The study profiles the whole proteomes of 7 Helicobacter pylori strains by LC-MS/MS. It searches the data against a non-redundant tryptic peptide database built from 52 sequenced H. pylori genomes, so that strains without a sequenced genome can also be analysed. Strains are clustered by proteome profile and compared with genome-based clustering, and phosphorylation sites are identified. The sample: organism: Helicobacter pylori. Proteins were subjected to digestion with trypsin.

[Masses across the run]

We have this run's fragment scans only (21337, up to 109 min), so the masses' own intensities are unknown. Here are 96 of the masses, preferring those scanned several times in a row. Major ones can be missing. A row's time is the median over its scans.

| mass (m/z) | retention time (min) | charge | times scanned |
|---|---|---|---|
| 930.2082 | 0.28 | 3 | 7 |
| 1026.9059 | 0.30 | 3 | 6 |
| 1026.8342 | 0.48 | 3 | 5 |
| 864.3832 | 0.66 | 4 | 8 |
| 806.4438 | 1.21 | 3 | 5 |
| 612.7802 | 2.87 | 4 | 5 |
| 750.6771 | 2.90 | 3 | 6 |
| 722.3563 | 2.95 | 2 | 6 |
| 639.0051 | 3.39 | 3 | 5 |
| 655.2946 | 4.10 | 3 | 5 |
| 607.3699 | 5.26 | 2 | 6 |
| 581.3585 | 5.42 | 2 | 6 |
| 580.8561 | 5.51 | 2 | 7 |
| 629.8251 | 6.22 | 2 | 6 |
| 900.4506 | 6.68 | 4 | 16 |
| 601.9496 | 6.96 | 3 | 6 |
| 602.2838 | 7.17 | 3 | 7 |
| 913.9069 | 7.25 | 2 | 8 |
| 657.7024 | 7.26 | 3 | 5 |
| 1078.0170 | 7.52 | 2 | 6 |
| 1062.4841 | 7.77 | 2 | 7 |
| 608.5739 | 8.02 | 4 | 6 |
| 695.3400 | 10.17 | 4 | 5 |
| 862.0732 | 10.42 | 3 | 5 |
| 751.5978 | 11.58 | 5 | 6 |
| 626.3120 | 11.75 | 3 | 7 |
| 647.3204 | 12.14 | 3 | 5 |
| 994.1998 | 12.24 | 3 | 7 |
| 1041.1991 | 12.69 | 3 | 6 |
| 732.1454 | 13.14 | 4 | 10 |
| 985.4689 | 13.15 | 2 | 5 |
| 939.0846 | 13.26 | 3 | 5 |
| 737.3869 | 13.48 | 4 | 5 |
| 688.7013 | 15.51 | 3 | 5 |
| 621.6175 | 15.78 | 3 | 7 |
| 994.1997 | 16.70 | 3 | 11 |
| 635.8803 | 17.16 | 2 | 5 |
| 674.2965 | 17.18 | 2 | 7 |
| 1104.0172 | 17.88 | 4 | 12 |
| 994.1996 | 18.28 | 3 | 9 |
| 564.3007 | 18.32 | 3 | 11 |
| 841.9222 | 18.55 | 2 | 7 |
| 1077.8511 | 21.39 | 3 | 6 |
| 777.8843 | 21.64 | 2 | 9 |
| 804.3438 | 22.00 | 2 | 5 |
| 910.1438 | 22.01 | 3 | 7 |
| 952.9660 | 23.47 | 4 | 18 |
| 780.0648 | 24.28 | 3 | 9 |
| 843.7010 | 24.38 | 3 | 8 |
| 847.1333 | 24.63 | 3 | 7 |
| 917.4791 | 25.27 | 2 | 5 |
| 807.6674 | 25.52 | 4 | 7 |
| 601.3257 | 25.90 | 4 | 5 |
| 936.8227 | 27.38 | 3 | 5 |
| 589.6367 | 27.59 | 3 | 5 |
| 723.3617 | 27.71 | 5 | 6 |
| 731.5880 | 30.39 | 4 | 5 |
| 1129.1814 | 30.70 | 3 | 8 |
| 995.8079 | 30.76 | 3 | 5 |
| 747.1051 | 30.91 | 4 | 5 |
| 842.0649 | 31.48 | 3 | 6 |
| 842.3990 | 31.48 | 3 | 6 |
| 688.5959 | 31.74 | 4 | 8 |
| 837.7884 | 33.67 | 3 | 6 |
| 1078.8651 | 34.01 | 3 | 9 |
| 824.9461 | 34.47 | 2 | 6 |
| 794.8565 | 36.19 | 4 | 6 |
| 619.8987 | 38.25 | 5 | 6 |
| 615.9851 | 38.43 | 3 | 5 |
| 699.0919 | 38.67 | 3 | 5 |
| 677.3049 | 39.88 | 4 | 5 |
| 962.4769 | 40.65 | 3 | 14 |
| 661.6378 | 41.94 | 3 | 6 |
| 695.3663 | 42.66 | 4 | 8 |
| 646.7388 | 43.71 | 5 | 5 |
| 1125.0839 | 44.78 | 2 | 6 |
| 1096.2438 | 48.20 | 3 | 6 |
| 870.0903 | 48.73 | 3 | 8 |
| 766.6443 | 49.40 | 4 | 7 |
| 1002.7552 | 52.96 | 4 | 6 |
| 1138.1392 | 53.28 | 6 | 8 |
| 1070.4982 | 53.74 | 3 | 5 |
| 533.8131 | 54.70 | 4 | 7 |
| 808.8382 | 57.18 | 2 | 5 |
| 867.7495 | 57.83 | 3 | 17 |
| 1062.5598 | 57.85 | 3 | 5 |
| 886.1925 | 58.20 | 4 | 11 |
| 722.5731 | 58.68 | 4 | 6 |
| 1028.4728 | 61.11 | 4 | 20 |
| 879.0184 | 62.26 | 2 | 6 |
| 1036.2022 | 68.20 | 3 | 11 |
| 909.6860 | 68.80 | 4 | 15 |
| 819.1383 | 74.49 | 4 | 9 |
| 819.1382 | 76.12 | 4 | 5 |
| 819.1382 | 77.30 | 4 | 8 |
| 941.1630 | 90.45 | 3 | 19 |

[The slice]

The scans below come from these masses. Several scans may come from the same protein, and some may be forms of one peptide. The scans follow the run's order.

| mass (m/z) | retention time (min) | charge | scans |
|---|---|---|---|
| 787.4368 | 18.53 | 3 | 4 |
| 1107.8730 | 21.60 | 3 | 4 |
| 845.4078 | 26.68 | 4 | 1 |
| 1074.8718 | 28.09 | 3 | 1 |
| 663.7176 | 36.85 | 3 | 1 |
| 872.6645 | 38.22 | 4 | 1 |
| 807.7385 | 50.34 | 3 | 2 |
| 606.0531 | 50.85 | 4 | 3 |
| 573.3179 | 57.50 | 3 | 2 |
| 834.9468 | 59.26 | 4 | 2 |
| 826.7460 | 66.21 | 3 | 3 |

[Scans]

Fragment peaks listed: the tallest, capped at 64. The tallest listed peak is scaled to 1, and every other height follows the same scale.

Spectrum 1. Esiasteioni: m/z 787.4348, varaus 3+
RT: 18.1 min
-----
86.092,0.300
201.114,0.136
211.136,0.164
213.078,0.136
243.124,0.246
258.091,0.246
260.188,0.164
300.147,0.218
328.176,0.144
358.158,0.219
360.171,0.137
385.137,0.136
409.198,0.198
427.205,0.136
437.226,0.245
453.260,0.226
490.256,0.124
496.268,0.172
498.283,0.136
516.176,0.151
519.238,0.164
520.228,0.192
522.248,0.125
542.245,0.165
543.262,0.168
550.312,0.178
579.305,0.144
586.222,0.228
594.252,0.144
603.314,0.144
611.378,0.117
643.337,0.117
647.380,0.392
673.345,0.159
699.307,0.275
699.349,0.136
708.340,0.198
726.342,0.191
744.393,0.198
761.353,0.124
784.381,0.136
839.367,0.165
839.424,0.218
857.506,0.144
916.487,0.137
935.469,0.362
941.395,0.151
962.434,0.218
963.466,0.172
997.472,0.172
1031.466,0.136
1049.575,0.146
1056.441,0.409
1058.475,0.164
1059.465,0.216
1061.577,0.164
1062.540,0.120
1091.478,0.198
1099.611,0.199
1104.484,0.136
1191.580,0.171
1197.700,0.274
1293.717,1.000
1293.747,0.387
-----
Matched peaks:
| m/z | ion |
|---|---|
| 857.506 | y7+ |
| 550.312 | y9++ +LE |
| 1293.747 | y11+ +PP |
| 647.380 | y11++ |
| 643.337 | b6+ |
| 1049.575 | b10-H2O+ |
Putative peptide: ADIETLTIPIPPLEIQQEIVK, low
From: Putative type I restriction-modification system specificity subunit S (hsdS4/5, D2KHV9), if the peptide is right

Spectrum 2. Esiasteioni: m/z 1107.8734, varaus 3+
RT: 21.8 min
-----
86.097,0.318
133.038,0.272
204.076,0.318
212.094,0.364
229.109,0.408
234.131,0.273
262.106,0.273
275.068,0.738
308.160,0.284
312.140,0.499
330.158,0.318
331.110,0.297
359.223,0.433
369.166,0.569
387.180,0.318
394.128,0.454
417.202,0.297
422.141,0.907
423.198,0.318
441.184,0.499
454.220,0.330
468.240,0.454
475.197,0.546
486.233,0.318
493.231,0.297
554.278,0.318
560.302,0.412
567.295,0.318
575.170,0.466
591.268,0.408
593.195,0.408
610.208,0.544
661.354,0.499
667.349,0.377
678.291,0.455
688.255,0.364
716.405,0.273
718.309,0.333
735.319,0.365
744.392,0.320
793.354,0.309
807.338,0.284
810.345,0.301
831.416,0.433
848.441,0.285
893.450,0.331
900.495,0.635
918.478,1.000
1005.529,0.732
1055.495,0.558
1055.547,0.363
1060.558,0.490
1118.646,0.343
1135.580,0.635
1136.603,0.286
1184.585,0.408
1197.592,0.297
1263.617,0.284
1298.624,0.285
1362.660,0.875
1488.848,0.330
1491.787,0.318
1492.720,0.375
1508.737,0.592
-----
Matched peaks:
| m/z | ion |
|---|---|
| 560.302 | y5+ |
| 661.354 | y6+ +T |
| 918.478 | y9+ +GSI |
| 1055.547 | y10+ +H |
| 1184.585 | y11+ +E |
| 1298.624 | y12+ +N |
| 1135.580 | y21++ |
| 331.110 | b3-H2O+ |
| 593.195 | b5-NH3+ |
| 86.097 | imm L/I |
Putative peptide: STC[+57.0215]NFLESLGVEVTYLPINEHGSITADQVK, low
From: Cysteine desulfurase IscS (iscS, Q9ZML2), if the peptide is right

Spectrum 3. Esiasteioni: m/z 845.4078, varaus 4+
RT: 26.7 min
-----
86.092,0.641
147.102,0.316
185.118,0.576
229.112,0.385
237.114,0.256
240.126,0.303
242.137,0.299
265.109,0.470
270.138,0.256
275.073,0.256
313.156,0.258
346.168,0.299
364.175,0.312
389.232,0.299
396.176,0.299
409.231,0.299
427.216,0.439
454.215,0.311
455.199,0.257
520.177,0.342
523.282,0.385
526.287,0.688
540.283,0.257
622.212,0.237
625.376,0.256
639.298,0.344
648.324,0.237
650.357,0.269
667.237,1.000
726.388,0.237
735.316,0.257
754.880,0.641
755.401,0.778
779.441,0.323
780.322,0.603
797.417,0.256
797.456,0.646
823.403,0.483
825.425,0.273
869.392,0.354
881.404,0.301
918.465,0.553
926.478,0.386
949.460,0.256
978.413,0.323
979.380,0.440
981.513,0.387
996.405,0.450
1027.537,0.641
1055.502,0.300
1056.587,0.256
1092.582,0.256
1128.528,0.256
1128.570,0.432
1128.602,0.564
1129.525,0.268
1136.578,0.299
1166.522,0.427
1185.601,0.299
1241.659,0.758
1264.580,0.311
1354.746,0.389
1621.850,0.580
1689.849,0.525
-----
Matched peaks:
| m/z | ion |
|---|---|
| 918.465 | y9+ |
| 754.880 | y14++ |
| 1621.850 | y15+ +L |
| 520.177 | b4+ |
| 667.237 | b5+ +F |
| 780.322 | b6+ +L |
| 996.405 | b8+ +ES |
| 1166.522 | b10+ +LG |
| 978.413 | b8-H2O+ |
| 979.380 | b8-NH3+ |
Putative peptide: [+57.0215]-STC[+57.0215]NFLESLGVEVTYLPINEHGSITADQVK, low
From: Cysteine desulfurase IscS (iscS, Q9ZML2), if the peptide is right

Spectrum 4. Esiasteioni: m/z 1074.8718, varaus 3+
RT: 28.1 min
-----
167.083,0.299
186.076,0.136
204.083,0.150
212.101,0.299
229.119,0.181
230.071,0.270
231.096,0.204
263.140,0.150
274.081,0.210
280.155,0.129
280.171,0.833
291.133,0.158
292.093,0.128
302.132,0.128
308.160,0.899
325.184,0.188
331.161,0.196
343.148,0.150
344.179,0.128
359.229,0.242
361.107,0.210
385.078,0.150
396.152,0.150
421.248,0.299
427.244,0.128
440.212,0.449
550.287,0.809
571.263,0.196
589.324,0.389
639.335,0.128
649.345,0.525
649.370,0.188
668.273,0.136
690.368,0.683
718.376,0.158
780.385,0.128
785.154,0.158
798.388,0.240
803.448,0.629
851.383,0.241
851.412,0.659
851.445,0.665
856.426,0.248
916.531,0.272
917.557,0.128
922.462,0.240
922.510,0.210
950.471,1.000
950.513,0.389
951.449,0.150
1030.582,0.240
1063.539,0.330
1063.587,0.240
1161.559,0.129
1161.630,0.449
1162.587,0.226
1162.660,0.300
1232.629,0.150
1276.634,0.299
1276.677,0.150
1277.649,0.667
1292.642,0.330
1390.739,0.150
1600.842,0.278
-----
Matched peaks:
| m/z | ion |
|---|---|
| 589.324 | y5+ |
| 690.368 | y6+ +T |
| 803.448 | y7+ +L |
| 916.531 | y8+ +L |
| 1030.582 | y9+ +N |
| 1161.630 | y10+ +M |
| 1276.677 | y11+ +D |
| 1600.842 | y14+ +PNL |
| 421.248 | b3+ +[+57.0215]-HLI |
| 550.287 | b4+ +E |
| 649.370 | b5+ +V |
| 325.184 | b5++ |
| 851.412 | b7+ +SD |
| 950.513 | b8+ +V |
| 1063.587 | b9+ +I |
| 1292.642 | b11+ +ND |
| 856.426 | y15-NH3++ |
| 718.376 | b6-H2O+ |
| 280.171 | a2+ |
| 302.132 | int. VSD |
| 331.161 | int. TTQ |
| 344.179 | int. TEI |
| 440.212 | int. PNLD |
Putative peptide: [+57.0215]-HLIEVSDVINDTTQPNLDMNLLTTEIAR, low / H[+57.0215]LIEVSDVINDTTQPNLDMNLLTTEIAR, very low
From: Penicillin-binding protein activator LpoB (lpoB, A0AB37UYN0), if the peptide is right

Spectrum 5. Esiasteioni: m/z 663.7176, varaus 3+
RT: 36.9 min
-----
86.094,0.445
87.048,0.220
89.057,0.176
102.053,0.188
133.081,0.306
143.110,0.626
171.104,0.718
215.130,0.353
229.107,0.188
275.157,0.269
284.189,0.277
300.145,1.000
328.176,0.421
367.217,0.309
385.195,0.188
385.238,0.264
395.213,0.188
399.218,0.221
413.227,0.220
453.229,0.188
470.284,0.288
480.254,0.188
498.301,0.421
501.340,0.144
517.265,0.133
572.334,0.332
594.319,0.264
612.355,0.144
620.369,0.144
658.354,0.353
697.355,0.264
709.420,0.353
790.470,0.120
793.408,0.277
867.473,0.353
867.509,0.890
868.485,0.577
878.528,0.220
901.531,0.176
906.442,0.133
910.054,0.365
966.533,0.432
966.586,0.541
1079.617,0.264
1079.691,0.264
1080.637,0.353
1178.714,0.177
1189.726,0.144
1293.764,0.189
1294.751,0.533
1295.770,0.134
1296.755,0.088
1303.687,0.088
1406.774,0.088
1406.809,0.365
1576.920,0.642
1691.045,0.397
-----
Matched peaks:
| m/z | ion |
|---|---|
| 501.340 | y5+ |
| 867.509 | y9+ |
| 966.586 | y10+ +V |
| 1178.714 | y12+ +VL |
| 1293.764 | y13+ +D |
| 1406.809 | y14+ +I |
| 1576.920 | y16+ +GL |
| 910.054 | y18++ +EL |
| 709.420 | b14++ |
| 901.531 | y18-NH3++ |
| 86.094 | imm L/I |
Putative peptide: AVELGLIDVLVGTHAILGAK, high
From: a variant or close relative of Transcription-repair-coupling factor (mfd, A0AAW9KQJ0)

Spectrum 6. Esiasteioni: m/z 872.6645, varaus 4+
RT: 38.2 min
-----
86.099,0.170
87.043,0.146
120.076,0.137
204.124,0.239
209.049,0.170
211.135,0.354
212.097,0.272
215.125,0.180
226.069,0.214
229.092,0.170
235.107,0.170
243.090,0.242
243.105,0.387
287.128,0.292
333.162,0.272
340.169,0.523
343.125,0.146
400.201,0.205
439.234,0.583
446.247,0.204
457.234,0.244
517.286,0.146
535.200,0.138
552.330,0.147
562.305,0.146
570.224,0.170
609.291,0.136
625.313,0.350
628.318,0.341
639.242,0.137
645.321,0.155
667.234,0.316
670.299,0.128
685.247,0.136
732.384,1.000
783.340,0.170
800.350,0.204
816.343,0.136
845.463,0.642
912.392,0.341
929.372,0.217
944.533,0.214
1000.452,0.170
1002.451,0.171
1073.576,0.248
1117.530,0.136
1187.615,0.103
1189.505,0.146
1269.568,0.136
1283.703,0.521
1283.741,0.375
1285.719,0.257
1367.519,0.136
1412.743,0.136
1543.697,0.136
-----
Matched peaks:
| m/z | ion |
|---|---|
| 517.286 | y4+ |
| 732.384 | y6+ +SQ |
| 845.463 | y7+ +I |
| 944.533 | y8+ +V |
| 1073.576 | y9+ +E |
| 1283.703 | y11+ +PL |
| 1412.743 | y12+ +E |
| 243.105 | b2+ +NQ |
| 457.234 | b4+ +LT |
| 628.318 | y5-NH3+ |
| 625.313 | b6-H2O+ |
| 552.330 | int. PLEVI |
Putative peptide: NQLTSVGDEGGFAPNFNNNVEPLEVISQAIE[+57.0215]K, very low
From: a variant or close relative of Enolase (eno, P48285), if the peptide is right

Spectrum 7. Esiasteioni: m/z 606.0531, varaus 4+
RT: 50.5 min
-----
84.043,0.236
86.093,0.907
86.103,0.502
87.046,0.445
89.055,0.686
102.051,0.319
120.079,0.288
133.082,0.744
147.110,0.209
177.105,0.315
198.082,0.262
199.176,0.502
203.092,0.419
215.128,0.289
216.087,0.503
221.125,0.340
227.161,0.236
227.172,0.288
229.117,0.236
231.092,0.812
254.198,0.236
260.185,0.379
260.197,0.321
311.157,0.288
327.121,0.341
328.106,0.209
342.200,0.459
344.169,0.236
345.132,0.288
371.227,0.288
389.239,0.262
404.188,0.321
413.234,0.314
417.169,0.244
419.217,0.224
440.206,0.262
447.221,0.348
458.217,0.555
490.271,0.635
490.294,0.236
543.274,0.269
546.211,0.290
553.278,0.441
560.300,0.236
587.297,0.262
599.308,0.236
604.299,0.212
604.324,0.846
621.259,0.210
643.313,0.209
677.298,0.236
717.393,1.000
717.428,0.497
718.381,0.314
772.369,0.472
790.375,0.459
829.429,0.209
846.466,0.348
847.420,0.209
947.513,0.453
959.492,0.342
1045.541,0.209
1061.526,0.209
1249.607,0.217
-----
Matched peaks:
| m/z | ion |
|---|---|
| 147.110 | y1+ +K |
| 260.197 | y2+ +L |
| 389.239 | y3+ +E |
| 490.294 | y4+ +T |
| 604.324 | y5+ +N |
| 717.428 | y6+ +L |
| 846.466 | y7+ +E |
| 947.513 | y8+ +T |
| 227.172 | b2+ +IL |
| 342.200 | b3+ +D |
| 413.234 | b4+ +A |
| 560.300 | b5+ +F |
| 371.227 | y3-H2O+ |
| 587.297 | y5-NH3+ |
| 829.429 | y7-NH3+ |
| 447.221 | int. LDAF |
| 84.043 | imm E-H2O |
| 120.079 | imm F |
Putative peptide: ILDAFTELNTELNTELNTELK, very high
From: Putative type I restriction-modification system specificity subunit S (hsdS4/5, D2KHV9)

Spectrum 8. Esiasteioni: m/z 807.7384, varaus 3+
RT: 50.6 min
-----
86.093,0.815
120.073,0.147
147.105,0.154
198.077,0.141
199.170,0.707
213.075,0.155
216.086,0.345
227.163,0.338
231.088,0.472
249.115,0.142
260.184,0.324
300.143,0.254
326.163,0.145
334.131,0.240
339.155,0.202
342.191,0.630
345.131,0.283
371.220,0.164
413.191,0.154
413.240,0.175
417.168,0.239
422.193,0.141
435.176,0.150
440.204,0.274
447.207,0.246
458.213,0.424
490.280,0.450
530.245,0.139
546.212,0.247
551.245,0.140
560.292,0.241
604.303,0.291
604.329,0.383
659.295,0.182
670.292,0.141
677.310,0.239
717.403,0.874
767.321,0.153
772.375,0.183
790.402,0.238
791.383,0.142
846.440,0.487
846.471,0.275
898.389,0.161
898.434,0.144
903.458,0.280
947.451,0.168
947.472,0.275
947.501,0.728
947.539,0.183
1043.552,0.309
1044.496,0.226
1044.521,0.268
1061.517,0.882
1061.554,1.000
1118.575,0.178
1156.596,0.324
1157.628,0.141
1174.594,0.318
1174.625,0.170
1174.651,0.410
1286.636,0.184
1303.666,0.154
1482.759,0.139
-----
Same neutral mass as scan 7, in a different charge state and at about the same time. Recurring here: that scan's b4+, y5+, y7+ and y8+.
Matched peaks:
| m/z | ion |
|---|---|
| 490.280 | y4+ |
| 604.329 | y5+ +N |
| 717.403 | y6+ +L |
| 846.471 | y7+ +E |
| 947.501 | y8+ +T |
| 1061.554 | y9+ +N |
| 1174.625 | y10+ +L |
| 1303.666 | y11+ +E |
| 413.240 | b4+ |
| 790.402 | b7+ +FTE |
| 1118.575 | b10+ +LNT |
| 1043.552 | y9-H2O+ |
| 1044.521 | y9-NH3+ |
| 1286.636 | y11-NH3+ |
| 772.375 | b7-H2O+ |
Putative peptide: ILDAFTELNTELNTELNTELK, very high
From: Putative type I restriction-modification system specificity subunit S (hsdS4/5, D2KHV9)

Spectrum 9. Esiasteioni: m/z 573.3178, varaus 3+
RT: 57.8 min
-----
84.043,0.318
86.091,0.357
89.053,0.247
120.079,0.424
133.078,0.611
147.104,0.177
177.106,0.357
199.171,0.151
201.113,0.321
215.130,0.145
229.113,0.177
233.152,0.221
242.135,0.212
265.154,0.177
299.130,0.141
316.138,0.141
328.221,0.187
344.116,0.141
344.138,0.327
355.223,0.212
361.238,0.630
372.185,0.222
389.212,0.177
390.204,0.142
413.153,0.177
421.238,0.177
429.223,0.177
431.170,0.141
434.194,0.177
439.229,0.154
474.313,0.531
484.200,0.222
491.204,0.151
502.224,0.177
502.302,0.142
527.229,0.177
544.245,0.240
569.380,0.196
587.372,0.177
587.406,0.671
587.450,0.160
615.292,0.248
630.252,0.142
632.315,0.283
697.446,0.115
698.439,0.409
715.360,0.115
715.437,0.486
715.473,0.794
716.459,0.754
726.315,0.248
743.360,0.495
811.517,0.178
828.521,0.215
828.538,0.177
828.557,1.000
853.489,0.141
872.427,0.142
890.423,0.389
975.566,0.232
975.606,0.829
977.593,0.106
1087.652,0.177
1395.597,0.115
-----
Matched peaks:
| m/z | ion |
|---|---|
| 361.238 | y3+ +TLK |
| 587.406 | y5+ +II |
| 715.473 | y6+ +Q |
| 828.557 | y7+ +L |
| 975.606 | y8+ +F |
| 229.113 | b2+ +ID |
| 344.138 | b3+ +D |
| 615.292 | b6+ +LSA |
| 743.360 | b7+ +Q |
| 890.423 | b8+ +F |
| 697.446 | y6-H2O+ |
| 698.439 | y6-NH3+ |
| 811.517 | y7-NH3+ |
| 726.315 | b7-NH3+ |
| 872.427 | b8-H2O+ |
| 715.360 | a7+ |
| 328.221 | int. IIT |
| 502.302 | int. FLQI |
| 84.043 | imm Q-NH3 |
| 120.079 | imm F |
Putative peptide: IDDLSAQFLQIITLK, high
From: Transcription-repair-coupling factor (mfd, A0AAW9KQJ0)

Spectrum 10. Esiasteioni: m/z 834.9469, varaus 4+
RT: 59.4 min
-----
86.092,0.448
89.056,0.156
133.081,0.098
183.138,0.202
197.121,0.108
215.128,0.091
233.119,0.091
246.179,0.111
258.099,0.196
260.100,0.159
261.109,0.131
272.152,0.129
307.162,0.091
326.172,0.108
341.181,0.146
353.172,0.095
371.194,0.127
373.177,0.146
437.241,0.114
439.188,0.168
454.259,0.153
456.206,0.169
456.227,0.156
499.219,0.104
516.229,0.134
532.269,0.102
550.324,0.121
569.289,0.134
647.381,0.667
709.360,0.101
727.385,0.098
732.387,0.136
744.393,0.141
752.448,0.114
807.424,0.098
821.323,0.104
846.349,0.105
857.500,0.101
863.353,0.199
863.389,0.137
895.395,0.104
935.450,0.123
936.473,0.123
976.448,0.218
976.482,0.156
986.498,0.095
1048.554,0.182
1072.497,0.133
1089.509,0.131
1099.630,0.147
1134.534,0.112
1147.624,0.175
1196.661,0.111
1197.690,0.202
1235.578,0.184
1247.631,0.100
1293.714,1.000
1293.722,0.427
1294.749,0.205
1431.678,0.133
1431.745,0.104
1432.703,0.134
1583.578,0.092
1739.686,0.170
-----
Matched peaks:
| m/z | ion |
|---|---|
| 246.179 | y2+ +VK |
| 857.500 | y7+ |
| 1099.630 | y9+ +LE |
| 550.324 | y9++ |
| 1196.661 | y10+ +P |
| 1293.722 | y11+ +P |
| 647.381 | y11++ |
| 752.448 | y13++ +PI |
| 532.269 | b5+ |
| 732.387 | b7+ +SI |
| 1134.534 | b11+ |
| 1247.631 | b12+ +I |
| 727.385 | y6-NH3+ |
Putative peptide: SAIPYSISSNNIMQITIPIPPLEIQQEIVK, high
From: Putative type I restriction-modification system specificity subunit S (hsdS4/5, D2KHV9)

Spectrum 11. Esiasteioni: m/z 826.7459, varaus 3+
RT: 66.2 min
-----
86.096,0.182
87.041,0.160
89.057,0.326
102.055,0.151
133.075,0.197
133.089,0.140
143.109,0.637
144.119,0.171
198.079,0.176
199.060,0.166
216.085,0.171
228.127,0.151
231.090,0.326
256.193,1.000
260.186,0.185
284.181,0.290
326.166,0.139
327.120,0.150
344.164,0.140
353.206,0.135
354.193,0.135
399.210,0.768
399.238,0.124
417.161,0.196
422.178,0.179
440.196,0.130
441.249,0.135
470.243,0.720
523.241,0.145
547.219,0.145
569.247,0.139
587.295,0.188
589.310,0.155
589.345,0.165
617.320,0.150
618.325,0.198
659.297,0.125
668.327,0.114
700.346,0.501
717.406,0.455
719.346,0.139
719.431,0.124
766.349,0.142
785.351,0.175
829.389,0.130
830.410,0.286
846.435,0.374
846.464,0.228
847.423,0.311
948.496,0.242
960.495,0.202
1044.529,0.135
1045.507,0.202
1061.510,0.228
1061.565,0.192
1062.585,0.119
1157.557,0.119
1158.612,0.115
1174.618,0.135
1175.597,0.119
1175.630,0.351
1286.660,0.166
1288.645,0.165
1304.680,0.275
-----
Matched peaks:
| m/z | ion |
|---|---|
| 717.406 | y6+ |
| 846.464 | y7+ +E |
| 1061.565 | y9+ +NT |
| 1174.618 | y10+ +L |
| 617.320 | b5+ |
| 847.423 | b7+ +TE |
| 960.495 | b8+ +L |
| 1175.597 | b10+ +NT |
| 587.295 | y5-NH3+ |
| 1044.529 | y9-NH3+ |
| 1286.660 | y11-NH3+ |
| 86.096 | imm L/I |
| 102.055 | imm E |
Putative peptide: [+57.0215]-ILDAFTELNTELNTELNTELK, very low
From: Putative type I restriction-modification system specificity subunit S (hsdS4/5, D2KHV9), if the peptide is right

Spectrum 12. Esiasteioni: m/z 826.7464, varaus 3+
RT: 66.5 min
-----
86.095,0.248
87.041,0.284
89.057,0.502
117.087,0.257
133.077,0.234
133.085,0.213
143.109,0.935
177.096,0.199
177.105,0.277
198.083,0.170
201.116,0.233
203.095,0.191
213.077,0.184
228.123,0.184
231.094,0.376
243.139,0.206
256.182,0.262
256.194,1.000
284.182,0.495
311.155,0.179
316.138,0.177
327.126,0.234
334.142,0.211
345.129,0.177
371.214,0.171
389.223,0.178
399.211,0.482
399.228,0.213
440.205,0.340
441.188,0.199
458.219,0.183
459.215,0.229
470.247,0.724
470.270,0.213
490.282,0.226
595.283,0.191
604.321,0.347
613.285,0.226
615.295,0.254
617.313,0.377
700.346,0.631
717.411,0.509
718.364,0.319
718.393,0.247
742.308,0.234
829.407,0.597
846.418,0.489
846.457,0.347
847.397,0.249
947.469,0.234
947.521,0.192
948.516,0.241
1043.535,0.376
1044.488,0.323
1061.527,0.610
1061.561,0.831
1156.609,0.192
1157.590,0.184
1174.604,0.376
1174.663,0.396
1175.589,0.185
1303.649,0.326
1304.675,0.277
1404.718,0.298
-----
Against scan 8, the neutral mass is about 57.02 Da heavier. Shared peaks include scan 8's y4+, y5+, y6+, y7+, y8+, y9+ and y11+. Moved by the same mass: scan 8's b4+ to 470.270, b10+ to 1175.589.
Matched peaks:
| m/z | ion |
|---|---|
| 490.282 | y4+ |
| 604.321 | y5+ +N |
| 717.411 | y6+ +L |
| 846.457 | y7+ +E |
| 947.521 | y8+ +T |
| 1061.561 | y9+ +N |
| 1303.649 | y11+ +EL |
| 1404.718 | y12+ +T |
| 399.228 | b3+ +[+57.0215]-ILD |
| 470.270 | b4+ +A |
| 718.364 | b6+ +FT |
| 1175.589 | b10+ |
| 1043.535 | y9-H2O+ |
| 1156.609 | y10-H2O+ |
| 829.407 | b7-H2O+ |
| 1157.590 | b10-H2O+ |
| 334.142 | int. DAF |
| 86.095 | imm L/I |
Putative peptide: [+57.0215]-ILDAFTELNTELNTELNTELK, low / ILD[+57.0215]AFTELNTELNTELNTELK, very low
From: Putative type I restriction-modification system specificity subunit S (hsdS4/5, D2KHV9), if the peptide is right

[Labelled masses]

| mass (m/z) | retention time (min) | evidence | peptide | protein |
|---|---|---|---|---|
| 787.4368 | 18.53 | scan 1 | ADIETLTIPIPPLEIQQEIVK (uncertain) | hsdS4/5, if the peptide is right |
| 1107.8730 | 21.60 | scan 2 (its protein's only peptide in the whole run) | STC[+57.0215]NFLESLGVEVTYLPINEHGSITADQVK (uncertain) | iscS, if the peptide is right (rests on one peptide) |
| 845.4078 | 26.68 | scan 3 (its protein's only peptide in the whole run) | [+57.0215]-STC[+57.0215]NFLESLGVEVTYLPINEHGSITADQVK (only a guess) | iscS, if the peptide is right (rests on one peptide) |
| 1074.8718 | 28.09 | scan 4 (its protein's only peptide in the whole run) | [+57.0215]-HLIEVSDVINDTTQPNLDMNLLTTEIAR (uncertain) | lpoB, if the peptide is right (rests on one peptide) |
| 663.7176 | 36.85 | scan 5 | AVELGLIDVLVGTHAILGAK | a variant or close relative of mfd |
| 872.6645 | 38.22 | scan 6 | NQLTSVGDEGGFAPNFNNNVEPLEVISQAIE[+57.0215]K (only a guess) | a variant or close relative of eno, if the peptide is right |
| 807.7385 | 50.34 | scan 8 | ILDAFTELNTELNTELNTELK | hsdS4/5 |
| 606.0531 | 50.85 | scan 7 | ILDAFTELNTELNTELNTELK | hsdS4/5 |
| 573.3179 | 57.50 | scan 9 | IDDLSAQFLQIITLK | mfd |
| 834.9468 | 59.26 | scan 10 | SAIPYSISSNNIMQITIPIPPLEIQQEIVK | hsdS4/5 |
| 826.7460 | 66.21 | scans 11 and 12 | [+57.0215]-ILDAFTELNTELNTELNTELK (uncertain) | hsdS4/5, if the peptide is right |

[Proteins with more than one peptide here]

- Scans 5 and 9: 2 peptides of Transcription-repair-coupling factor (mfd, A0AAW9KQJ0) or of its close relatives.
- Scans 7, 8 and 10: 2 peptides of Putative type I restriction-modification system specificity subunit S (hsdS4/5, D2KHV9). These scans cover residues 123-173 of its 412 residues. Scans 1, 11 and 12 may belong here too.